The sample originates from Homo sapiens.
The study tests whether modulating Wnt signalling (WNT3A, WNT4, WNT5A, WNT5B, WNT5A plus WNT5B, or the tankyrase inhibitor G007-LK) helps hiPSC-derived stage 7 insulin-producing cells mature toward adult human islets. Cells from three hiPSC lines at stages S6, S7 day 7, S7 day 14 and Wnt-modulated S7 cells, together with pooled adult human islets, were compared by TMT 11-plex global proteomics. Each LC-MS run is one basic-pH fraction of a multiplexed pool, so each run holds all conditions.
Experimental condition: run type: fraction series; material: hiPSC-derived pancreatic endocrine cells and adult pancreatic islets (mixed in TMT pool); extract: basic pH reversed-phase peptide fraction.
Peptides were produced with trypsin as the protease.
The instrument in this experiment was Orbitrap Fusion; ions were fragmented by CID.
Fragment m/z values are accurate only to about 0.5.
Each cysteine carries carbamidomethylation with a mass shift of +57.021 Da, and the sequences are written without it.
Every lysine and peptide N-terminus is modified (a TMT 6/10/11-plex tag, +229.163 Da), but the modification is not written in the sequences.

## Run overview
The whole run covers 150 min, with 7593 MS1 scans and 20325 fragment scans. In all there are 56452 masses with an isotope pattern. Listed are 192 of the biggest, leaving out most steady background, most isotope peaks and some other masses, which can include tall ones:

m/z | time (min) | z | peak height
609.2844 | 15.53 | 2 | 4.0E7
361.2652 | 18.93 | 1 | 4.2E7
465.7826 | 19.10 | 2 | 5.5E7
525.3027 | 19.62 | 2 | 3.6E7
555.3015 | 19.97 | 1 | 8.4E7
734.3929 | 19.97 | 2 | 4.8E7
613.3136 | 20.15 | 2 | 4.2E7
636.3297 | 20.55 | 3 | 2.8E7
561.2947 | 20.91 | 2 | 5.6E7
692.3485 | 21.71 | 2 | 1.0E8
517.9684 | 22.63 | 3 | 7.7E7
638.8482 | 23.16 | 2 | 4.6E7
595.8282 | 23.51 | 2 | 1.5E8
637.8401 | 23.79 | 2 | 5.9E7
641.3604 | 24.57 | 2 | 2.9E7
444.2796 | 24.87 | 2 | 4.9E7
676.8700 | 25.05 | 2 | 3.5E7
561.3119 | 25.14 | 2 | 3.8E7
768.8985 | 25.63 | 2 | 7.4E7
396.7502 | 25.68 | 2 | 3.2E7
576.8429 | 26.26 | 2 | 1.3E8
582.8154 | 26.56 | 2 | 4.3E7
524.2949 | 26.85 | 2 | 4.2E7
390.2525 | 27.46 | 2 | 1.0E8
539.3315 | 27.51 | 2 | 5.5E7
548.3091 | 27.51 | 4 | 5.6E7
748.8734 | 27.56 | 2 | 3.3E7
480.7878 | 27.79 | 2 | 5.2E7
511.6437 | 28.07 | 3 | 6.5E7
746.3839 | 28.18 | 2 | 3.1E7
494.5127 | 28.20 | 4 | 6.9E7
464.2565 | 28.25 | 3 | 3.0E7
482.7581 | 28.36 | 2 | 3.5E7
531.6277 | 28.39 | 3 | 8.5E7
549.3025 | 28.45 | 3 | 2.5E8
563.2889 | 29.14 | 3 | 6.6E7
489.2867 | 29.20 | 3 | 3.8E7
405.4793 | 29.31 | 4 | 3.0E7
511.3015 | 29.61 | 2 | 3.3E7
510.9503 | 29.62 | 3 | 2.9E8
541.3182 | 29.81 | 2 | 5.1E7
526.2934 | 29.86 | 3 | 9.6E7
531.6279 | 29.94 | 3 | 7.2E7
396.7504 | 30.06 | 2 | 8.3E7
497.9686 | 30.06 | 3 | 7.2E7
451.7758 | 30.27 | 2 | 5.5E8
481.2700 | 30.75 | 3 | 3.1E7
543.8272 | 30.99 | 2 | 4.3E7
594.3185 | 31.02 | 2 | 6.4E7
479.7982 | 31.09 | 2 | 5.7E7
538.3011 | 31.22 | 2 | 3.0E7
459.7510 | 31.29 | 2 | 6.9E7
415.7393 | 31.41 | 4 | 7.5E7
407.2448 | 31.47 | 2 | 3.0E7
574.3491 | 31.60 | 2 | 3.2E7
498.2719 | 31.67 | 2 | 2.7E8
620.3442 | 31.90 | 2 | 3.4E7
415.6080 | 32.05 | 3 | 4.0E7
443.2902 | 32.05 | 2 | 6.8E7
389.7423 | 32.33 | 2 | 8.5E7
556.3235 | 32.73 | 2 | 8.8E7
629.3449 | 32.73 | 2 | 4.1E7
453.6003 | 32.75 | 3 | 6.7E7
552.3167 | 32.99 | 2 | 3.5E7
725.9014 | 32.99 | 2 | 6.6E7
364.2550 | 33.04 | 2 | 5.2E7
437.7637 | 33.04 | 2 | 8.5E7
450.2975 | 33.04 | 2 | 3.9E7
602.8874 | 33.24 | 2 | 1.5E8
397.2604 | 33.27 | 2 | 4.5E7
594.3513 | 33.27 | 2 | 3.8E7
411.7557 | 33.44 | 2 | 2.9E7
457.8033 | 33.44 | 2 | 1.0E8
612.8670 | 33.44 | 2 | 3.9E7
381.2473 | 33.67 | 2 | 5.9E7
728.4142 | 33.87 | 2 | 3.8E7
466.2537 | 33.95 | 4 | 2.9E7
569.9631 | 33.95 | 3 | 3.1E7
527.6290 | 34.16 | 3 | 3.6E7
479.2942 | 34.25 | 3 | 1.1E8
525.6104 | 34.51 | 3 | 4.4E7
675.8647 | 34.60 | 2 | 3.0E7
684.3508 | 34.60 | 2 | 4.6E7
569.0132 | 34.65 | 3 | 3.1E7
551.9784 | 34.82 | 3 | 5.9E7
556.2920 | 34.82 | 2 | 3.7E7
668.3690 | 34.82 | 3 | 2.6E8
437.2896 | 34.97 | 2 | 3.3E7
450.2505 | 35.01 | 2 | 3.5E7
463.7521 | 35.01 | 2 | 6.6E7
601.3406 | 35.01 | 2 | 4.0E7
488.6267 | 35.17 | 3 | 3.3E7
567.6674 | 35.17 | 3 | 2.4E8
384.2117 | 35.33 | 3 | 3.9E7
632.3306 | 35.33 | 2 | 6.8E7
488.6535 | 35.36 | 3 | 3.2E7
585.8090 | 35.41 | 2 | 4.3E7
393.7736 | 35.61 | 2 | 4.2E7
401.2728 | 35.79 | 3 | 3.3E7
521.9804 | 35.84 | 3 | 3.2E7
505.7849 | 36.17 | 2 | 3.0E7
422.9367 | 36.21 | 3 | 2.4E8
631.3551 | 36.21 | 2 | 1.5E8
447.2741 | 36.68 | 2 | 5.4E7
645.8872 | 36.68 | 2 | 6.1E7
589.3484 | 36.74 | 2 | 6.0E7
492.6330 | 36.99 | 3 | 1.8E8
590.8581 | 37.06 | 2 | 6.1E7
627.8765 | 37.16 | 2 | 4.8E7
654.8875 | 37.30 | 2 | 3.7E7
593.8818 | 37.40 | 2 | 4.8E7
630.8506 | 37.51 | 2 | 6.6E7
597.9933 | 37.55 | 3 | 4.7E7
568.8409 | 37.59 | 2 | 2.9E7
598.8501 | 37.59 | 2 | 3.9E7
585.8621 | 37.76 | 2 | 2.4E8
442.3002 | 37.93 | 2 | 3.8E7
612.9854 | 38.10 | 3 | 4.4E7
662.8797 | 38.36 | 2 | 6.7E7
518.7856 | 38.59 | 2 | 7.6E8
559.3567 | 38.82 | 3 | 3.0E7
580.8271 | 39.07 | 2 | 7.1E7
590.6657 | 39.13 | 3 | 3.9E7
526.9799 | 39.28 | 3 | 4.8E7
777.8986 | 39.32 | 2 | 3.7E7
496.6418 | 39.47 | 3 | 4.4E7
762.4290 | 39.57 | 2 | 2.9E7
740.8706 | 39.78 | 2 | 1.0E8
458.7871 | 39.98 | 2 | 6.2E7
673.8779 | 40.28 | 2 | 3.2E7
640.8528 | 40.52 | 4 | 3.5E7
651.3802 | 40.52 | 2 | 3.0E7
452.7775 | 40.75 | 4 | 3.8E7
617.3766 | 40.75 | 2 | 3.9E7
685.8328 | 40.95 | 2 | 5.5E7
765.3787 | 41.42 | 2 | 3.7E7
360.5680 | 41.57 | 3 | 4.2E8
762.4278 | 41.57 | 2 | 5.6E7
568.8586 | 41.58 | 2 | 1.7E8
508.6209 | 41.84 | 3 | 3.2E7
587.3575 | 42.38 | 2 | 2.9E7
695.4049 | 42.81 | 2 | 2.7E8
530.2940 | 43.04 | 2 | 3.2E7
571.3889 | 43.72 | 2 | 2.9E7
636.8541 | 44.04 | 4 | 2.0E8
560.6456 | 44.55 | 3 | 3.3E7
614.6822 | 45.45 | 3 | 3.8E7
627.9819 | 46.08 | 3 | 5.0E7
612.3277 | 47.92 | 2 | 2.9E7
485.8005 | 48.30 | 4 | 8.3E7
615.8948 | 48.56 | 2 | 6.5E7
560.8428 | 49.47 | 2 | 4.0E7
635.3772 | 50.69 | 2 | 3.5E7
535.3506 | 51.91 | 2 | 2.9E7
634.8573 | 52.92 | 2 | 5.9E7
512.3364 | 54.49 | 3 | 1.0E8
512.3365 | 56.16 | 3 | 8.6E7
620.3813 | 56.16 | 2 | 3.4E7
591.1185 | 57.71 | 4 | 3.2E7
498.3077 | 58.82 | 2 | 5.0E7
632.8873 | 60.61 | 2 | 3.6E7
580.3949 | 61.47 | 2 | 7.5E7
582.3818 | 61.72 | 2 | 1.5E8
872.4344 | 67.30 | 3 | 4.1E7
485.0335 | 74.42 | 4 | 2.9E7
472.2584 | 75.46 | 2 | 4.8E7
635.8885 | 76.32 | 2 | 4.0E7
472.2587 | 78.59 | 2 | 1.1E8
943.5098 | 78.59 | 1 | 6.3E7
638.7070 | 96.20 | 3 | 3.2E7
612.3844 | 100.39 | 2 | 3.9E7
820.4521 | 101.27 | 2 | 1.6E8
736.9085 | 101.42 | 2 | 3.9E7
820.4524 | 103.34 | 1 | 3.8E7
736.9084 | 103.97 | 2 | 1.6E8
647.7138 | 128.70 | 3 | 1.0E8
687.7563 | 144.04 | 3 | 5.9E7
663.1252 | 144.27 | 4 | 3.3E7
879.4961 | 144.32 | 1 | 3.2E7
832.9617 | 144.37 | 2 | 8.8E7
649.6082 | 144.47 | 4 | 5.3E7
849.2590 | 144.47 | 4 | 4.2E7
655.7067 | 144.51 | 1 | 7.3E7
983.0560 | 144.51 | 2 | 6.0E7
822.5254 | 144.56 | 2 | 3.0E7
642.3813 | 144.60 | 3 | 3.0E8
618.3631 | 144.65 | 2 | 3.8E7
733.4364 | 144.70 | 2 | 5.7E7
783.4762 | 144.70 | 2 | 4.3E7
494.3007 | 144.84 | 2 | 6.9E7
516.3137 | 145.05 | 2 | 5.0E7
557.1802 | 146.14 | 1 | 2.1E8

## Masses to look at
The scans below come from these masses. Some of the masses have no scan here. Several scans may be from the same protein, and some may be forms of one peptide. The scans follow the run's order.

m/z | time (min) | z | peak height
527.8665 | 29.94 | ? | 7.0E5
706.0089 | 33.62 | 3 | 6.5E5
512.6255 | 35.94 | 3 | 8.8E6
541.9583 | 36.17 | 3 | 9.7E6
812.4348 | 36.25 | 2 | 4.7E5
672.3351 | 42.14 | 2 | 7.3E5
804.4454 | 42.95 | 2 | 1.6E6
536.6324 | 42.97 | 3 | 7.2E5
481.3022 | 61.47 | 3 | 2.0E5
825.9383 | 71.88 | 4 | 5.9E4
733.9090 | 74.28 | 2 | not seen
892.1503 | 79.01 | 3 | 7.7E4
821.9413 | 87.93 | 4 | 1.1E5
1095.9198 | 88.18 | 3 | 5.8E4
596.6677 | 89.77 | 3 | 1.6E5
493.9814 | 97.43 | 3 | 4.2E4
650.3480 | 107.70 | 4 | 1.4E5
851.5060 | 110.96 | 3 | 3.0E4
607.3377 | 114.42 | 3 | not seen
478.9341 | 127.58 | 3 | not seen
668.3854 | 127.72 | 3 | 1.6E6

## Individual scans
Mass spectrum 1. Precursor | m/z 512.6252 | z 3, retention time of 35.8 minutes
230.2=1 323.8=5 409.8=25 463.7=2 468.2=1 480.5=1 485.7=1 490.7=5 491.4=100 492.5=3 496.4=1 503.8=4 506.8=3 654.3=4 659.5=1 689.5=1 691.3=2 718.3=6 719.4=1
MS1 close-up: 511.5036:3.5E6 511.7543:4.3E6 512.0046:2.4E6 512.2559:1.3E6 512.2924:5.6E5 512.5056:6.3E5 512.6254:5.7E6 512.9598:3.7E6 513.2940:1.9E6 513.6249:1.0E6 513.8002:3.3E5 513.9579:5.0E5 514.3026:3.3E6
What each peak is:
m/z 409.8: y5^2
What it could be:
  LM[+15.9949]LDGDRNK	probable, 90%
Source protein: Plastin-3 (PLS3, P13797)

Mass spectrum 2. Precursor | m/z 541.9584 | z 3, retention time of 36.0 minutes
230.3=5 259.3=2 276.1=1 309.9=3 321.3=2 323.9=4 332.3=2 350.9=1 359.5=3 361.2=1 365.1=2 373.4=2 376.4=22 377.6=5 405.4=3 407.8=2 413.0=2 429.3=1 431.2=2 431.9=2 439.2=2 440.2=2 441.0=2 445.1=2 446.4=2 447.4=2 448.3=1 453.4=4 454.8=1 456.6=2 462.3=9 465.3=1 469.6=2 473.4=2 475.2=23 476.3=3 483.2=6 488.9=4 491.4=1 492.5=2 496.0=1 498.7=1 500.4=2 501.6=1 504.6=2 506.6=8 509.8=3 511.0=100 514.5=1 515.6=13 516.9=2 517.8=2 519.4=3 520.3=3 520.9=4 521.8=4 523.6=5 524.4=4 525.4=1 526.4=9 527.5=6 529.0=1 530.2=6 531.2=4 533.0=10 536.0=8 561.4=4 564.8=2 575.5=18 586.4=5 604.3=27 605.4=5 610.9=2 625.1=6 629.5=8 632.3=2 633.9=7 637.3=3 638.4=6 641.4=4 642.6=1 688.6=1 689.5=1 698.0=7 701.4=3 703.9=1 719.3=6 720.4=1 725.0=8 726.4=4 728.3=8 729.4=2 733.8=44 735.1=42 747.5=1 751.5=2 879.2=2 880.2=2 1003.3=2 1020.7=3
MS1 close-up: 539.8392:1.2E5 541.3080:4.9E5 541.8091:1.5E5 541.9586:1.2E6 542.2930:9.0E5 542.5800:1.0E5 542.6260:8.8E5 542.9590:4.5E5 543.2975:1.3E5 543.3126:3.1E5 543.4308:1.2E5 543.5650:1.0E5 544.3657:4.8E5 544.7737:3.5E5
What each peak is:
m/z 376.4: y1 +K
m/z 475.2: y2 +V
m/z 604.3: y3 +E
m/z 719.3: y4 +D
m/z 511.0: b6^2
m/z 575.5: b7^2 +E
m/z 586.4: y3-H2O
m/z 728.3: b4-NH3
m/z 536.0: precursor-H2O^3
m/z 476.3: y2 isotope
m/z 605.4: y3 isotope
m/z 720.4: y4 isotope
m/z 729.4: b4-NH3 isotope
What it could be:
  MREVCDEVK	confident, 99%
Source protein: Serine hydroxymethyltransferase, mitochondrial (SHMT2, P34897)

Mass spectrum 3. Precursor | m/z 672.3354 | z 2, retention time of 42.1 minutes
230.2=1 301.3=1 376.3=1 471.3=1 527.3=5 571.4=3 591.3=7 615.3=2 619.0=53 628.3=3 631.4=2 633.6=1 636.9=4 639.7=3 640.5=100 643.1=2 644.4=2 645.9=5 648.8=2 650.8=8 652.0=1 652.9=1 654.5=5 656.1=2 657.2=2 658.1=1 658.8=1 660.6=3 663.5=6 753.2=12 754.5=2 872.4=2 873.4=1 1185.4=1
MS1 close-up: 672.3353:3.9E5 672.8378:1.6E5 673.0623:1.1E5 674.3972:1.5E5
What each peak is:
m/z 753.2: y5
m/z 591.3: b3 +VM[+15.9949]D
m/z 663.5: precursor-H2O^2
What it could be:
  VM[+15.9949]DWYQTR	possible, 60%
  something else	possible, 40%
Source protein: NBAS subunit of NRZ tethering complex (NBAS, A2RRP1), if the peptide is right

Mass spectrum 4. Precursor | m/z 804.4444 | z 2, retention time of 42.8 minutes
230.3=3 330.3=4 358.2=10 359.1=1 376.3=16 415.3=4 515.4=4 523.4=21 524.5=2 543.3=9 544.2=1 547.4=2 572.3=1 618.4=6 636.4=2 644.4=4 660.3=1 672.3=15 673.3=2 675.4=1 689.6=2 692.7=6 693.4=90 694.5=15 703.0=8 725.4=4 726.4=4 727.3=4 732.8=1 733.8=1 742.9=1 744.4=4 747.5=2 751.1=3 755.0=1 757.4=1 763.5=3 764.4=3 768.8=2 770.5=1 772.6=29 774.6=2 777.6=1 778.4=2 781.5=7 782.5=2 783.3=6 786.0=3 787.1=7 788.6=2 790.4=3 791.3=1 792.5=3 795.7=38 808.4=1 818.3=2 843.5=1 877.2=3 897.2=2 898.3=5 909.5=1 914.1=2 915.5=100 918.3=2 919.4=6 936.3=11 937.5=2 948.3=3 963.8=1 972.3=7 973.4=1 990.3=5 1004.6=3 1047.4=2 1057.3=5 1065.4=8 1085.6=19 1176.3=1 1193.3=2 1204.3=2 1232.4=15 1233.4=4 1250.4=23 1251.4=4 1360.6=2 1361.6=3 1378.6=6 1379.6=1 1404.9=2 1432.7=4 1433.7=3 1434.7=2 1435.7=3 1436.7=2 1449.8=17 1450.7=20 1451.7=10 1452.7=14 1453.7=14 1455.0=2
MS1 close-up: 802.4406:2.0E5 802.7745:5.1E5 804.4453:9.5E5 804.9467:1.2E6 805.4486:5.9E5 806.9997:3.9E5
What each peak is:
m/z 376.3: y1 +K
m/z 523.4: y2 +F
m/z 636.4: y3 +I
m/z 693.4: y4 +G
m/z 936.3: y6 +QD
m/z 1250.4: y9 +GQE
m/z 358.2: b1 +Q
m/z 415.3: b2 +G
m/z 543.3: b3 +Q
m/z 672.3: b4 +E
m/z 915.5: b6 +QD
m/z 972.3: b7 +G
m/z 1085.6: b8 +I
m/z 1232.4: b9 +F
m/z 618.4: y3-H2O
m/z 790.4: y5-H2O
m/z 783.3: b5-NH3
m/z 898.3: b6-NH3
m/z 330.3: a1
m/z 515.4: a3
m/z 644.4: a4
m/z 795.7: precursor-H2O^2
m/z 524.5: y2 isotope
m/z 544.2: b3 isotope
m/z 673.3: b4 isotope
m/z 694.5: y4 isotope
m/z 791.3: y5-H2O isotope
m/z 937.5: y6 isotope
m/z 973.4: b7 isotope
m/z 1233.4: b9 isotope
m/z 1251.4: y9 isotope
What it could be:
  QGQEQDGIFK	confident, 99%
Source protein: NBAS subunit of NRZ tethering complex (NBAS, A2RRP1)

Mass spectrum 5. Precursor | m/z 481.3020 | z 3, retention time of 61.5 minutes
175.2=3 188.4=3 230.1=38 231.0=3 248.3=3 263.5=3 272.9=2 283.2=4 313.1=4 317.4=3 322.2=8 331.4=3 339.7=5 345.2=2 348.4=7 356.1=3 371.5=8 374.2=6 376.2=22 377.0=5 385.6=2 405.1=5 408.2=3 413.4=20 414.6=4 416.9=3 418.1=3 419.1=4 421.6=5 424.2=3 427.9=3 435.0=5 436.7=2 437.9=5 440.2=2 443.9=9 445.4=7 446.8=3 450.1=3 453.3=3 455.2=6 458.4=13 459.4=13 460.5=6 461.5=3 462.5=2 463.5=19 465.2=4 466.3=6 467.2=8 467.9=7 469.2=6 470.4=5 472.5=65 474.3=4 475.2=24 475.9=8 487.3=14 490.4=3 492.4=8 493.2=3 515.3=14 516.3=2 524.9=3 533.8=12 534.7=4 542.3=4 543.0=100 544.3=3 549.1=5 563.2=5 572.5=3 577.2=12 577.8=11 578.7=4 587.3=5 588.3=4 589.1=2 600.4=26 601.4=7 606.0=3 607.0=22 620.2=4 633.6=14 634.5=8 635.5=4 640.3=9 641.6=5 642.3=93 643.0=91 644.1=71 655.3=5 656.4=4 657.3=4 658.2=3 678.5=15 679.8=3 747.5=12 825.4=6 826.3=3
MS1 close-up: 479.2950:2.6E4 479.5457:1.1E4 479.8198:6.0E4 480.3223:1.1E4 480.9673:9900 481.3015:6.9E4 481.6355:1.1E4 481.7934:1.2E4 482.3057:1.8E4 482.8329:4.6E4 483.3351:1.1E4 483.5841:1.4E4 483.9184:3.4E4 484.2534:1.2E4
What each peak is:
m/z 376.2: y1 +K
m/z 487.3: b3 +SGL
m/z 600.4: b4 +I
m/z 747.5: b5 +F
m/z 533.8: b7^2 +YR
m/z 515.3: y2-NH3
m/z 459.4: a3
m/z 377.0: y1 isotope
m/z 516.3: y2-NH3 isotope
m/z 601.4: b4 isotope
What it could be:
  SGLIFYRK	probable, 95%
Source protein: Serine hydroxymethyltransferase, mitochondrial (SHMT2, P34897)

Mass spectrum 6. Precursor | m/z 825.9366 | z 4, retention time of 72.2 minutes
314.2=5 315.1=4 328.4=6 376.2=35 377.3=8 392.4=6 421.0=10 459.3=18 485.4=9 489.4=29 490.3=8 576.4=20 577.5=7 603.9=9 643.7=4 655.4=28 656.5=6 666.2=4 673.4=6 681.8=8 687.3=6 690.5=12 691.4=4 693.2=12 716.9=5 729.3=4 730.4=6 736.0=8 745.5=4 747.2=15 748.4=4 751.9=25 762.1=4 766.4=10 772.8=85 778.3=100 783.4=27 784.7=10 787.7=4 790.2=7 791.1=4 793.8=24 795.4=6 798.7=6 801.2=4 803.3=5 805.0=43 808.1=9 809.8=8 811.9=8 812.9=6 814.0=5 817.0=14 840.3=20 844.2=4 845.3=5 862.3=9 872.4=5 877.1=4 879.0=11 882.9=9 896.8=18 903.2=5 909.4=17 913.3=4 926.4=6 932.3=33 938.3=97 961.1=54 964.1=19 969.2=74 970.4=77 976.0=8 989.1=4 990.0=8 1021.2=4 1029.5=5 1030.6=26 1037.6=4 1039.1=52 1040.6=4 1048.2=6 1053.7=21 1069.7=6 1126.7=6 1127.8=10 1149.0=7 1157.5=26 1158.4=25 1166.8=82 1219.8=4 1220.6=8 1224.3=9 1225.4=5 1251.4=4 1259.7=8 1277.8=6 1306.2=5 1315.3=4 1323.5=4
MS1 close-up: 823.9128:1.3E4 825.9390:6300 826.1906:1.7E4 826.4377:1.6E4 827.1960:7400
What each peak is:
m/z 376.2: y1 +K
m/z 489.4: y2 +I
m/z 576.4: y3 +S
m/z 690.5: y4 +N
m/z 862.3: y6 +DG
m/z 811.9: y13^2
m/z 1039.1: y15^2 +PK
m/z 693.2: y15^3
m/z 1166.8: y18^2 +PSA
m/z 778.3: y18^3
m/z 1259.7: y20^2 +GE
m/z 882.9: y21^3 +Q
m/z 459.3: b2 +TQ
m/z 655.4: b4 +PV
m/z 783.4: b5 +Q
m/z 485.4: b7^2 +GE
m/z 896.8: b13^2
m/z 961.1: b14^2 +E
m/z 1053.7: b16^2 +GQ
m/z 1277.8: b20^2
m/z 1306.2: b21^2 +G
m/z 673.4: y4-NH3
m/z 730.4: y5-NH3
m/z 766.4: b5-NH3
m/z 377.3: y1 isotope
m/z 490.3: y2 isotope
m/z 577.5: y3 isotope
m/z 656.5: b4 isotope
m/z 691.4: y4 isotope
What it could be:
  TQPVQGEPSAPKLEGQM[+15.9949]GEDGNSIK	confident, 99%
Source protein: Neural cell adhesion molecule 1 (NCAM1, P13591)

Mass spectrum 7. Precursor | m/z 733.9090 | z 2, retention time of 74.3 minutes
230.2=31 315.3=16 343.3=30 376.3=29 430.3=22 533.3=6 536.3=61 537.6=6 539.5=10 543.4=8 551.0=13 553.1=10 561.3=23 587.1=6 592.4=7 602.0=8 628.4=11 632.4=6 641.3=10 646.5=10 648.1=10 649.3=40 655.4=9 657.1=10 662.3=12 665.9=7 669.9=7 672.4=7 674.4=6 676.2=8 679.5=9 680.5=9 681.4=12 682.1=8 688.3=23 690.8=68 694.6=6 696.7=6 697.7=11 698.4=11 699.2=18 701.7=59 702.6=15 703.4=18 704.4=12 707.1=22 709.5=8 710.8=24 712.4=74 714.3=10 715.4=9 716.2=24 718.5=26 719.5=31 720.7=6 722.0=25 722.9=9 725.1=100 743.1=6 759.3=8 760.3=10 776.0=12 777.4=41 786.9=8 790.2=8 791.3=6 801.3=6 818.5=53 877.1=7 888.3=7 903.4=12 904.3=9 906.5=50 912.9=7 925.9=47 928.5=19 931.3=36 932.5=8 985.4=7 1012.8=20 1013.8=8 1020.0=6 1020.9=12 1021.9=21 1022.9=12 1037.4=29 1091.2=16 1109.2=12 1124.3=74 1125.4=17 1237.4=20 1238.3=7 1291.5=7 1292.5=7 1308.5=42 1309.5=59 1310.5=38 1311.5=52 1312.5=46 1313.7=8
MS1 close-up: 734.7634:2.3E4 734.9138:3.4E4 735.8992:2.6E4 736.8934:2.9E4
What each peak is:
m/z 376.3: y1 +K
m/z 536.3: y2 +C
m/z 649.3: y3 +I
m/z 777.4: y4 +Q
m/z 906.5: y5 +E
m/z 1037.4: y6 +M
m/z 1124.3: y7 +S
m/z 343.3: b1 +L
m/z 430.3: b2 +S
m/z 561.3: b3 +M
m/z 818.5: b5 +EQ
m/z 931.3: b6 +I
m/z 632.4: y3-NH3
m/z 543.4: b3-H2O
m/z 672.4: b4-H2O
m/z 801.3: b5-NH3
m/z 315.3: a1
m/z 533.3: a3
m/z 725.1: precursor-H2O^2
m/z 1125.4: y7 isotope
What it could be:
  LSMEQICK	confident, 99%
Source protein: Serine/threonine-protein kinase SIK3 (SIK3, Q9Y2K2)

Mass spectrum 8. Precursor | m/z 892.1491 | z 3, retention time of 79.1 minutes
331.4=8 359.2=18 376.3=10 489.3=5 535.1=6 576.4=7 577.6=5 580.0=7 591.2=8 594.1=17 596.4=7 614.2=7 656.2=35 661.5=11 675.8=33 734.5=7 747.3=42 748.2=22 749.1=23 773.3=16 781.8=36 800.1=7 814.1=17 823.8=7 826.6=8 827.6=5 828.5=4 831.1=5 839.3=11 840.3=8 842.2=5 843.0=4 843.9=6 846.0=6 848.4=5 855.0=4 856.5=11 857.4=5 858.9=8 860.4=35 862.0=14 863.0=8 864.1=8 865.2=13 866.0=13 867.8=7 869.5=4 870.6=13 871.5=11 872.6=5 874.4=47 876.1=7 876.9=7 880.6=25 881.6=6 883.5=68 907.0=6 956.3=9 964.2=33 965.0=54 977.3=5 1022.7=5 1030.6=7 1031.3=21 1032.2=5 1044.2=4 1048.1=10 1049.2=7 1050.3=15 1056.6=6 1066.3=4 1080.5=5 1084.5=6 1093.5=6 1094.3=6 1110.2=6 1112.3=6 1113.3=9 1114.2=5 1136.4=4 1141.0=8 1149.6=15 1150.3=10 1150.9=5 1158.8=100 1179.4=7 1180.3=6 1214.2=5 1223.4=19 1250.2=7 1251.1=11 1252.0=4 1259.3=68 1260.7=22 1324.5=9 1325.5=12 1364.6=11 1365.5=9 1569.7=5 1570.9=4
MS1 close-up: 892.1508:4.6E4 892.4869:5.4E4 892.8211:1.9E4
Compared with scan 6, the neutral mass is about 626.29 Da lighter. The peaks in common include that scan's y1, y2 and y3. Moved by the same mass, divided by the ion's charge: that scan's b20^2 to 964.2 (b14^2 here).
What each peak is:
m/z 376.3: y1 +K
m/z 489.3: y2 +I
m/z 576.4: y3 +S
m/z 747.3: y5 +GN
m/z 1179.4: y9
m/z 1364.6: y11 +GQ
m/z 1110.2: y17^2
m/z 1158.8: y18^2 +P
m/z 359.2: b1 +E
m/z 614.2: b4 +PSA
m/z 656.2: b8^2
m/z 814.1: b11^2 +GQM
m/z 907.0: b13^2 +GE
m/z 964.2: b14^2 +D
m/z 1050.3: b16^2 +GN
m/z 1093.5: b17^2 +S
m/z 1150.3: b18^2 +I
m/z 1141.0: b18-H2O^2
m/z 675.8: b9-H2O^2 or b9-NH3^2
m/z 1031.3: y15^2 or y8-NH3
m/z 1180.3: y9 isotope
m/z 1365.5: y11 isotope
What it could be:
  EPSAPKLEGQMGEDGNSIK	confident, 99%
Source protein: Neural cell adhesion molecule 1 (NCAM1, P13591)

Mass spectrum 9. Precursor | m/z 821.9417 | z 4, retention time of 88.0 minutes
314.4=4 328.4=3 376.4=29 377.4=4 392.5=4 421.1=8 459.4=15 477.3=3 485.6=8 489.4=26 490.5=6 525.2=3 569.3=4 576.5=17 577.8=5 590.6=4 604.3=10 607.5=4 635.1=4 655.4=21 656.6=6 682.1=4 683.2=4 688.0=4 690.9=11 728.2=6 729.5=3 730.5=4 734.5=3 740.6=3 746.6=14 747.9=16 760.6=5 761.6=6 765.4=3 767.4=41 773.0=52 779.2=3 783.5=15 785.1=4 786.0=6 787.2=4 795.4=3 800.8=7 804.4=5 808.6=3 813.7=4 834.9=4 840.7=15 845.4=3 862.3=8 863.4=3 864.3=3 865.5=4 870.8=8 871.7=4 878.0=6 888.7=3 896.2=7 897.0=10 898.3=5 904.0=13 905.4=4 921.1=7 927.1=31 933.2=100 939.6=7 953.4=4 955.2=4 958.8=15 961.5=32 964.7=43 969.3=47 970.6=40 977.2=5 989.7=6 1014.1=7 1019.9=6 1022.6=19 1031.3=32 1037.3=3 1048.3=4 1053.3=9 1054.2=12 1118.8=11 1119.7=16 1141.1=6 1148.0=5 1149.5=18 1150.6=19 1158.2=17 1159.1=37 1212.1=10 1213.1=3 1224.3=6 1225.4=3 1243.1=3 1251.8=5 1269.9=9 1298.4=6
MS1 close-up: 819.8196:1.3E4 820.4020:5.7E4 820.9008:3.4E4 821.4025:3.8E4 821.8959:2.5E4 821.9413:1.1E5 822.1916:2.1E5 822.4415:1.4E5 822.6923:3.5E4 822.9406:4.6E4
Compared with scan 6, this peptide measures about 15.98 Da lighter. Shared peaks include scan 6's b2, b4, b5, b7^2, y1, y2 and y3. Moved by the same mass, divided by the ion's charge: that scan's b20^2 to 1269.9, y15^2 to 1031.3, y18^2 to 1159.1, y18^3 to 773.0, y20^2 to 1251.8.
What each peak is:
m/z 376.4: y1 +K
m/z 489.4: y2 +I
m/z 576.5: y3 +S
m/z 1031.3: y15^2
m/z 1159.1: y18^2 +PSA
m/z 773.0: y18^3
m/z 1251.8: y20^2 +GE
m/z 459.4: b2 +TQ
m/z 655.4: b4 +PV
m/z 783.5: b5 +Q
m/z 840.7: b6 +G
m/z 485.6: b7^2 +E
m/z 989.7: b15^2
m/z 1212.1: b19^2
m/z 1269.9: b20^2 +D
m/z 377.4: y1 isotope
m/z 490.5: y2 isotope
What it could be:
  TQPVQGEPSAPKLEGQMGEDGNSIK	confident, 99%
Source protein: Neural cell adhesion molecule 1 (NCAM1, P13591)

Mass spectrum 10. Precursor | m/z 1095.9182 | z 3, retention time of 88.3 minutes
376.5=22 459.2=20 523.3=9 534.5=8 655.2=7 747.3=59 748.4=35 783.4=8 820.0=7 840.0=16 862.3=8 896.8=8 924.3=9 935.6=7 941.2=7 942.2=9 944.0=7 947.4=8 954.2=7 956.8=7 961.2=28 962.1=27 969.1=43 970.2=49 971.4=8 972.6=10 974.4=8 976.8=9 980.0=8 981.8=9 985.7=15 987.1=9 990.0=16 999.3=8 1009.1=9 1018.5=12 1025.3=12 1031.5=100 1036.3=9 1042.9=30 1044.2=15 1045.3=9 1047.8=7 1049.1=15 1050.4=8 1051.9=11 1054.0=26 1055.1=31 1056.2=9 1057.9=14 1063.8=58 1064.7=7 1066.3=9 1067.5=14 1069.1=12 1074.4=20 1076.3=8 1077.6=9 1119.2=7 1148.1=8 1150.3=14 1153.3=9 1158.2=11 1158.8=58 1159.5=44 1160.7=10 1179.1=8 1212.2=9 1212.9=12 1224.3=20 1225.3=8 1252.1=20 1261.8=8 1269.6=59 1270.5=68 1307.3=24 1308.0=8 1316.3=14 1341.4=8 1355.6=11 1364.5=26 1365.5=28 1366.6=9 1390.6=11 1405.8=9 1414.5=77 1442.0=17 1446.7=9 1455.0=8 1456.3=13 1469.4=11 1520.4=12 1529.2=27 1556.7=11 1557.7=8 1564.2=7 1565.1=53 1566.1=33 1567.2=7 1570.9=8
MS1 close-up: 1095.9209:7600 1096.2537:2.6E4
Compared with scan 9, the neutral mass is about 1.00 Da heavier. Shared peaks include scan 9's b2, b5, b15^2, b19^2, b20^2, y15^2, y18^2 and y20^2.
What each peak is:
m/z 1365.5: y11
m/z 1031.5: y15^2
m/z 1067.5: y16^2 +A
m/z 1158.8: y18^2 +PS
m/z 1252.1: y20^2 +GE
m/z 1316.3: y21^2 +Q
m/z 1414.5: y23^2 +PV
m/z 459.2: b2 +TQ
m/z 783.4: b5 +PVQ
m/z 840.0: b12^2
m/z 896.8: b13^2 +L
m/z 961.2: b14^2 +E
m/z 990.0: b15^2 +G
m/z 1054.0: b16^2 +Q
m/z 1119.2: b17^2 +M
m/z 1148.1: b18^2 +G
m/z 1212.2: b19^2 +E
m/z 1269.6: b20^2 +D
m/z 1355.6: b22^2 +GN[+0.9840]
m/z 1446.7: b24-H2O^2
m/z 1366.6: y11 isotope
What it could be:
  TQPVQGEPSAPKLEGQMGEDGN[+0.9840]SIK	likely, 65%
  TQPVQGEPSAPKLEGQMGEDGNSIK with an M+1 precursor	unlikely, 10%
  TQPVQGEPSAPKLEGQ[+0.9840]MGEDGNSIK	unlikely, 10%
Source protein: Neural cell adhesion molecule 1 (NCAM1, P13591)

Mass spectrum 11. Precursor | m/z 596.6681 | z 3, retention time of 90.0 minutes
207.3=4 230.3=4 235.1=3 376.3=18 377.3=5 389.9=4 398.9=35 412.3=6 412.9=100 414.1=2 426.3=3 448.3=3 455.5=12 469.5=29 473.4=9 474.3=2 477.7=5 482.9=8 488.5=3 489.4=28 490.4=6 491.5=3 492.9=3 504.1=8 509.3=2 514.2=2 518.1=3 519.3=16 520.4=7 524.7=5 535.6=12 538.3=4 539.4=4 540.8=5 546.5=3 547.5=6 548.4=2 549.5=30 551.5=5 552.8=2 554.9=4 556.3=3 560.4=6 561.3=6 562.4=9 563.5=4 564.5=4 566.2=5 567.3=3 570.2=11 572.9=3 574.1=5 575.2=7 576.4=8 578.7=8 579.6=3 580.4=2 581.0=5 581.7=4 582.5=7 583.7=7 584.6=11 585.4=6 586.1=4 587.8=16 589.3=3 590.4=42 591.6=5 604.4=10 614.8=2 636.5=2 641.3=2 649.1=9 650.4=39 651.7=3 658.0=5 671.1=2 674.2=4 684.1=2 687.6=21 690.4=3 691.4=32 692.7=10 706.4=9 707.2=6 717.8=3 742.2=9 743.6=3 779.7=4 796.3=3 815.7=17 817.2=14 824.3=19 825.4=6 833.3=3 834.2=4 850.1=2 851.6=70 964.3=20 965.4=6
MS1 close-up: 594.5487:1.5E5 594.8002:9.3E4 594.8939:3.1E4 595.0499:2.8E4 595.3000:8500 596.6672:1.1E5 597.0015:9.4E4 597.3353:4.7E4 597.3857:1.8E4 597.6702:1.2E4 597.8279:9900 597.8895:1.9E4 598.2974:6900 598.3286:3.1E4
What each peak is:
m/z 376.3: y1 +K
m/z 489.4: y2 +L
m/z 604.4: y3 +D
m/z 691.4: y4 +S
m/z 851.6: y5 +C
m/z 482.9: y6^2 +I
m/z 706.4: y11^2
m/z 448.3: b2 +FA
m/z 519.3: b3 +A
m/z 590.4: b4 +A
m/z 687.6: b5 +P
m/z 824.3: b6 +H
m/z 412.9: b6^2
m/z 469.5: b7^2 +I
m/z 549.5: b8^2 +C
m/z 650.4: b10^2 +SD
m/z 562.4: a4
m/z 490.4: y2 isotope
m/z 520.4: b3 isotope
m/z 825.4: b6 isotope
What it could be:
  FAAAPHICSDLK	confident, 99%
Source protein: Pannexin-1 (PANX1, Q96RD7)

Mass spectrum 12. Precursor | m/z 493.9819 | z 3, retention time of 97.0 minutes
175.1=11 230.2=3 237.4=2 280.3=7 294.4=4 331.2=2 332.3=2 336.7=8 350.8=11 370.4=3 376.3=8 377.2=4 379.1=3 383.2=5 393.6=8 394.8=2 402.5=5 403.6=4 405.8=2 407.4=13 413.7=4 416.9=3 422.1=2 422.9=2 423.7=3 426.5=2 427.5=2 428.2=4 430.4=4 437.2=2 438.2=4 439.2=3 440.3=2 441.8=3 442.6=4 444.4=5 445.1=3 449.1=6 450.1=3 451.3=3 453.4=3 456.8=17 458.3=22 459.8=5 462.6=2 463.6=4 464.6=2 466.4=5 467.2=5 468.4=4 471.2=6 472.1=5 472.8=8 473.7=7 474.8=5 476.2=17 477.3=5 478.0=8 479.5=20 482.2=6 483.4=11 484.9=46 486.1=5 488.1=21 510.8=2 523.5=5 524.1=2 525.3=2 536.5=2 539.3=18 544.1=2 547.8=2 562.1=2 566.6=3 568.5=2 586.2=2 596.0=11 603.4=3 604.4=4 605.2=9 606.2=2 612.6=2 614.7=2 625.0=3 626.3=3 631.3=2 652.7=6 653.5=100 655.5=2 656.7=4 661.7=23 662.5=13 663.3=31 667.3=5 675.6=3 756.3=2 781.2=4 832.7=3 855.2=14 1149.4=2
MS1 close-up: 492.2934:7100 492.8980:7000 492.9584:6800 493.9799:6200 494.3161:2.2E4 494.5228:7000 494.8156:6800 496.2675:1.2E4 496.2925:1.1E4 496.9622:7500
What each peak is:
m/z 175.1: y1 +R
m/z 667.3: y5
m/z 350.8: b2^2 +KL
m/z 407.4: b3^2 +L
m/z 458.3: b4^2 +T
m/z 539.3: b5^2 +Y
m/z 596.0: b6^2 +L
m/z 653.5: b7^2 +D
m/z 488.1: precursor-H2O^3
What it could be:
  KLLTYLDR	confident, 99%
Source protein: NBAS subunit of NRZ tethering complex (NBAS, A2RRP1)

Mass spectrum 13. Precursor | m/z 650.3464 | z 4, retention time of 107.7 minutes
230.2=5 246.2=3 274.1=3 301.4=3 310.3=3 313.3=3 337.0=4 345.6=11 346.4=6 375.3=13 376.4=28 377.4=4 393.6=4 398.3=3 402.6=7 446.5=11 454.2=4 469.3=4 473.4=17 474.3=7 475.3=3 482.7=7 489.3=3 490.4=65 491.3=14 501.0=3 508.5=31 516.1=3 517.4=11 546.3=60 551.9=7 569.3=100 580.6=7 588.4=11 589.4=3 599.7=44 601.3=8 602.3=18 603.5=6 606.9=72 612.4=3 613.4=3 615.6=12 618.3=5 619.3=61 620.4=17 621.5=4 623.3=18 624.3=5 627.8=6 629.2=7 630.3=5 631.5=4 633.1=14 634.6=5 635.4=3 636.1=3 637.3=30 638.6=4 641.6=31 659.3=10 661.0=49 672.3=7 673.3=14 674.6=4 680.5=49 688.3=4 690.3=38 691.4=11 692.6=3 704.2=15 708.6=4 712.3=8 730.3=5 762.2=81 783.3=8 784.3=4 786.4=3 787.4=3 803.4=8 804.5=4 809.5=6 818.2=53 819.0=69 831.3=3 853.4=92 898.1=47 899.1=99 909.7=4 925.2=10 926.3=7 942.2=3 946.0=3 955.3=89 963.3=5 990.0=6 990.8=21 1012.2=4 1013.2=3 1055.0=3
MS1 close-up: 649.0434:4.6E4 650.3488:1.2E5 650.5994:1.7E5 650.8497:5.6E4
What each peak is:
m/z 376.4: y1 +K
m/z 490.4: y2 +N
m/z 619.3: y3 +E
m/z 690.3: y4 +A
m/z 345.6: y4^2
m/z 803.4: y5 +I
m/z 680.5: b8^2
m/z 762.2: b9^2 +Y
m/z 955.3: b12^2 +ICI
m/z 990.8: b13^2 +A
m/z 602.3: y3-NH3
m/z 673.3: y4-NH3
m/z 473.4: y2-NH3 or y6-H2O^2
m/z 377.4: y1 isotope
m/z 491.3: y2 isotope
m/z 603.5: y3-NH3 isotope
m/z 691.4: y4 isotope
m/z 804.5: y5 isotope
What it could be:
  VDKNDEAEYICIAENK	confident, 99%
Source protein: Neural cell adhesion molecule 1 (NCAM1, P13591)

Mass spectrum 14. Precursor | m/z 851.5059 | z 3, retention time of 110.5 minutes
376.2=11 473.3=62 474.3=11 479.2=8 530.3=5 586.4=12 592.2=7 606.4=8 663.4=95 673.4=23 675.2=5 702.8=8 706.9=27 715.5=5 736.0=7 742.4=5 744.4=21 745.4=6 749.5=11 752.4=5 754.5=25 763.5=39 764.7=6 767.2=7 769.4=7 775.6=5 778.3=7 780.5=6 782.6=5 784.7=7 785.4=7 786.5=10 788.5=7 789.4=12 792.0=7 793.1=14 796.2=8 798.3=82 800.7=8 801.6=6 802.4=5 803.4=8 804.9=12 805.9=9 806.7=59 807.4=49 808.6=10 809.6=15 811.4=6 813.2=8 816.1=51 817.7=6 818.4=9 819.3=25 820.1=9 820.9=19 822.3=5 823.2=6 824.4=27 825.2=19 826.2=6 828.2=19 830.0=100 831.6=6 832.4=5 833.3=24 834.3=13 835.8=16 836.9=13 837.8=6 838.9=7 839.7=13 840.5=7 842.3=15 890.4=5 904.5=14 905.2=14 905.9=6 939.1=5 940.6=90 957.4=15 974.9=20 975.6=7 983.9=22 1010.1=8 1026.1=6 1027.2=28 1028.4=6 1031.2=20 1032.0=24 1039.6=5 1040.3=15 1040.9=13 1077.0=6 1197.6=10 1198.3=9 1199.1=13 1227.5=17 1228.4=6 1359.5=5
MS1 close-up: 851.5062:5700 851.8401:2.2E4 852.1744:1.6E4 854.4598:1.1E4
What each peak is:
m/z 376.2: y1 +K
m/z 473.3: y2 +P
m/z 586.4: y3 +L
m/z 673.4: y4 +S
m/z 744.4: y5 +A
m/z 940.6: y7 +PV
m/z 798.3: y14^2
m/z 479.2: b4^2
m/z 663.4: b8^2
m/z 706.9: b9^2 +S
m/z 763.5: b10^2 +L
m/z 806.7: b11^2 +S
m/z 983.9: b15^2
m/z 811.4: b3-H2O
m/z 754.5: b10-H2O^2
m/z 1040.9: b16^2 or y16^2
m/z 474.3: y2 isotope
m/z 745.4: y5 isotope
What it could be:
  NQKQPGVDSLSPVASLPK	confident, 99%
Source protein: Zinc finger MYM-type protein 2 (ZMYM2, Q9UBW7)

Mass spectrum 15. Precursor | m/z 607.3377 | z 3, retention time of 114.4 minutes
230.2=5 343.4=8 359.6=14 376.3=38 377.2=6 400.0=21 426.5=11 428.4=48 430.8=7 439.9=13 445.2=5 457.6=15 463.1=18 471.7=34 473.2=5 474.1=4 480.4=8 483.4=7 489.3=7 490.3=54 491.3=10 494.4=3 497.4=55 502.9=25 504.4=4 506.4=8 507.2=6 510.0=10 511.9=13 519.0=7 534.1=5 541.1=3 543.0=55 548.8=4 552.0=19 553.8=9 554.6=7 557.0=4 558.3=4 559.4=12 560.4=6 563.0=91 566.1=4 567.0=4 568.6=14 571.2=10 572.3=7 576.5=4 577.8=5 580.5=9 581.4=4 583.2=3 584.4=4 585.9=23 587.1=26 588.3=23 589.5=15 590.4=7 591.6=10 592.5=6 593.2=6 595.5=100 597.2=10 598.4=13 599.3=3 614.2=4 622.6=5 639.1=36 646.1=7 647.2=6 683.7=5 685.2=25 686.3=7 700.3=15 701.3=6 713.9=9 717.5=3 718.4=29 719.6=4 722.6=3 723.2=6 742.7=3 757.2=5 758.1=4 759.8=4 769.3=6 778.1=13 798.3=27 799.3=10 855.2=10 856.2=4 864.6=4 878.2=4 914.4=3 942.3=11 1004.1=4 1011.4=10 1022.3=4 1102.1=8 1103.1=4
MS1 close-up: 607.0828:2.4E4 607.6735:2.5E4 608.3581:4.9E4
What each peak is:
m/z 376.3: y1 +K
m/z 490.3: y2 +N
m/z 718.4: y4 +LN[+0.9840]
m/z 359.6: y4^2
m/z 439.9: y5^2 +C
m/z 483.4: y6^2 +S
m/z 511.9: y7^2 +G
m/z 568.6: y8^2 +L
m/z 685.2: b5
m/z 798.3: b6 +L
m/z 400.0: b6^2
m/z 428.4: b7^2 +G
m/z 942.3: b8 +S
m/z 471.7: b8^2
m/z 552.0: b9^2 +C
m/z 700.3: y4-H2O
m/z 559.4: y8-H2O^2
m/z 543.0: b9-H2O^2
m/z 713.9: b12-H2O^2
m/z 377.2: y1 isotope
m/z 491.3: y2 isotope
m/z 686.3: b5 isotope
m/z 799.3: b6 isotope
What it could be:
  AALEALGSCLN[+0.9840]NK	likely, 75%
  AALEALGSCLNN[+0.9840]K	unlikely, 20%
Source protein: Serine hydroxymethyltransferase, mitochondrial (SHMT2, P34897)

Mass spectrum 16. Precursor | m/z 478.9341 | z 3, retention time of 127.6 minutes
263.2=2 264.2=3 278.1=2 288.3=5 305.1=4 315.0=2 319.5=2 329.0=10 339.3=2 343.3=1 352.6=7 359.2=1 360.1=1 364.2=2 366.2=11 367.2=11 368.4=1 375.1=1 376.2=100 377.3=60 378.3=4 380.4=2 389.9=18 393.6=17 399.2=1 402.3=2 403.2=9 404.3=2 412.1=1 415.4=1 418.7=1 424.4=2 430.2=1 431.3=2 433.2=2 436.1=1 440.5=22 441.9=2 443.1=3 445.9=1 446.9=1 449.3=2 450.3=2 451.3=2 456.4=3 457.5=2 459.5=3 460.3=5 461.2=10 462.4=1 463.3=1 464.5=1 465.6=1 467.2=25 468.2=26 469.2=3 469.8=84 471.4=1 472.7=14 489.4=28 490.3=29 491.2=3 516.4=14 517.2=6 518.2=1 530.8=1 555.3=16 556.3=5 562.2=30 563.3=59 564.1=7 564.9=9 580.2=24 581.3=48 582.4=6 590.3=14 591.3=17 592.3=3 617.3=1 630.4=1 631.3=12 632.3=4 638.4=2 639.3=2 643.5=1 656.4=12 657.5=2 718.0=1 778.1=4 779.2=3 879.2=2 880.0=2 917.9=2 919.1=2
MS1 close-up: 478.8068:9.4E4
What each peak is:
m/z 288.3: y2 +IR
m/z 403.2: y3 +D
m/z 631.3: y5 +DL
m/z 389.9: y6^2 +F
m/z 440.5: y7^2 +T
m/z 456.4: b2 +EP
m/z 555.3: b3 +V
m/z 656.4: b4 +T
m/z 402.3: b5^2 +F
m/z 638.4: b4-H2O
m/z 564.9: b8-H2O^2
m/z 516.4: y4 or b7^2
m/z 472.7: precursor-H2O^3
m/z 404.3: y3 isotope
m/z 556.3: b3 isotope
m/z 632.3: y5 isotope
m/z 657.5: b4 isotope
What it could be:
  EPVTFDLDIR with an M+1 precursor	probable, 90%
Source protein: FRAS1-related extracellular matrix protein 2 (FREM2, Q5SZK8)

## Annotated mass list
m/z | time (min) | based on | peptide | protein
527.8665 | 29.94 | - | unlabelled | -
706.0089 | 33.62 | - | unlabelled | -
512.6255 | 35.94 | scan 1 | LM[+15.9949]LDGDRNK | PLS3
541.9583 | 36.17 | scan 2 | MREVCDEVK | SHMT2
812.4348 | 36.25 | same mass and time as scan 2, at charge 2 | MREVCDEVK | SHMT2
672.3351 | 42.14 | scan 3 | VM[+15.9949]DWYQTR (uncertain) | NBAS, if the peptide is right
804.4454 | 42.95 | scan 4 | QGQEQDGIFK | NBAS
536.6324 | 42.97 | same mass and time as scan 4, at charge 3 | QGQEQDGIFK | NBAS
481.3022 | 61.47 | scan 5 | SGLIFYRK | SHMT2
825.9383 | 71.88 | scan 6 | TQPVQGEPSAPKLEGQM[+15.9949]GEDGNSIK | NCAM1
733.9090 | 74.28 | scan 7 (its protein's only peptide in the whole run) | LSMEQICK | SIK3 (rests on one peptide)
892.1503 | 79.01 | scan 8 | EPSAPKLEGQMGEDGNSIK | NCAM1
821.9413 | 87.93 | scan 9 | TQPVQGEPSAPKLEGQMGEDGNSIK | NCAM1
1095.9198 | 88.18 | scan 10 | TQPVQGEPSAPKLEGQMGEDGN[+0.9840]SIK (uncertain) | NCAM1
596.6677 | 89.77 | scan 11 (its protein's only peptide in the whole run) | FAAAPHICSDLK | PANX1 (rests on one peptide)
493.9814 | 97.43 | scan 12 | KLLTYLDR | NBAS
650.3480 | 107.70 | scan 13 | VDKNDEAEYICIAENK | NCAM1
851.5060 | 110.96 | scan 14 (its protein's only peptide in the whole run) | NQKQPGVDSLSPVASLPK | ZMYM2 (rests on one peptide)
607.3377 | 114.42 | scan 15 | AALEALGSCLN[+0.9840]NK (site uncertain) | SHMT2
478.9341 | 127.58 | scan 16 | EPVTFDLDIR with an M+1 precursor | FREM2
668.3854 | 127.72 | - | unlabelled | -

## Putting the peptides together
- Scans 2, 5 and 15: 3 peptides of Serine hydroxymethyltransferase, mitochondrial (SHMT2, P34897). These scans cover residues 83-95, 237-245 and 287-294 of its 504 residues.
- Scans 4 and 12: 2 peptides of NBAS subunit of NRZ tethering complex (NBAS, A2RRP1). These scans cover residues 314-323 and 687-694 of its 2371 residues. Scan 3 may belong here too.
- Scans 6, 8, 9, 10 and 13: 3 peptides of Neural cell adhesion molecule 1 (NCAM1, P13591). These scans cover residues 277-292 and 605-629 of its 858 residues.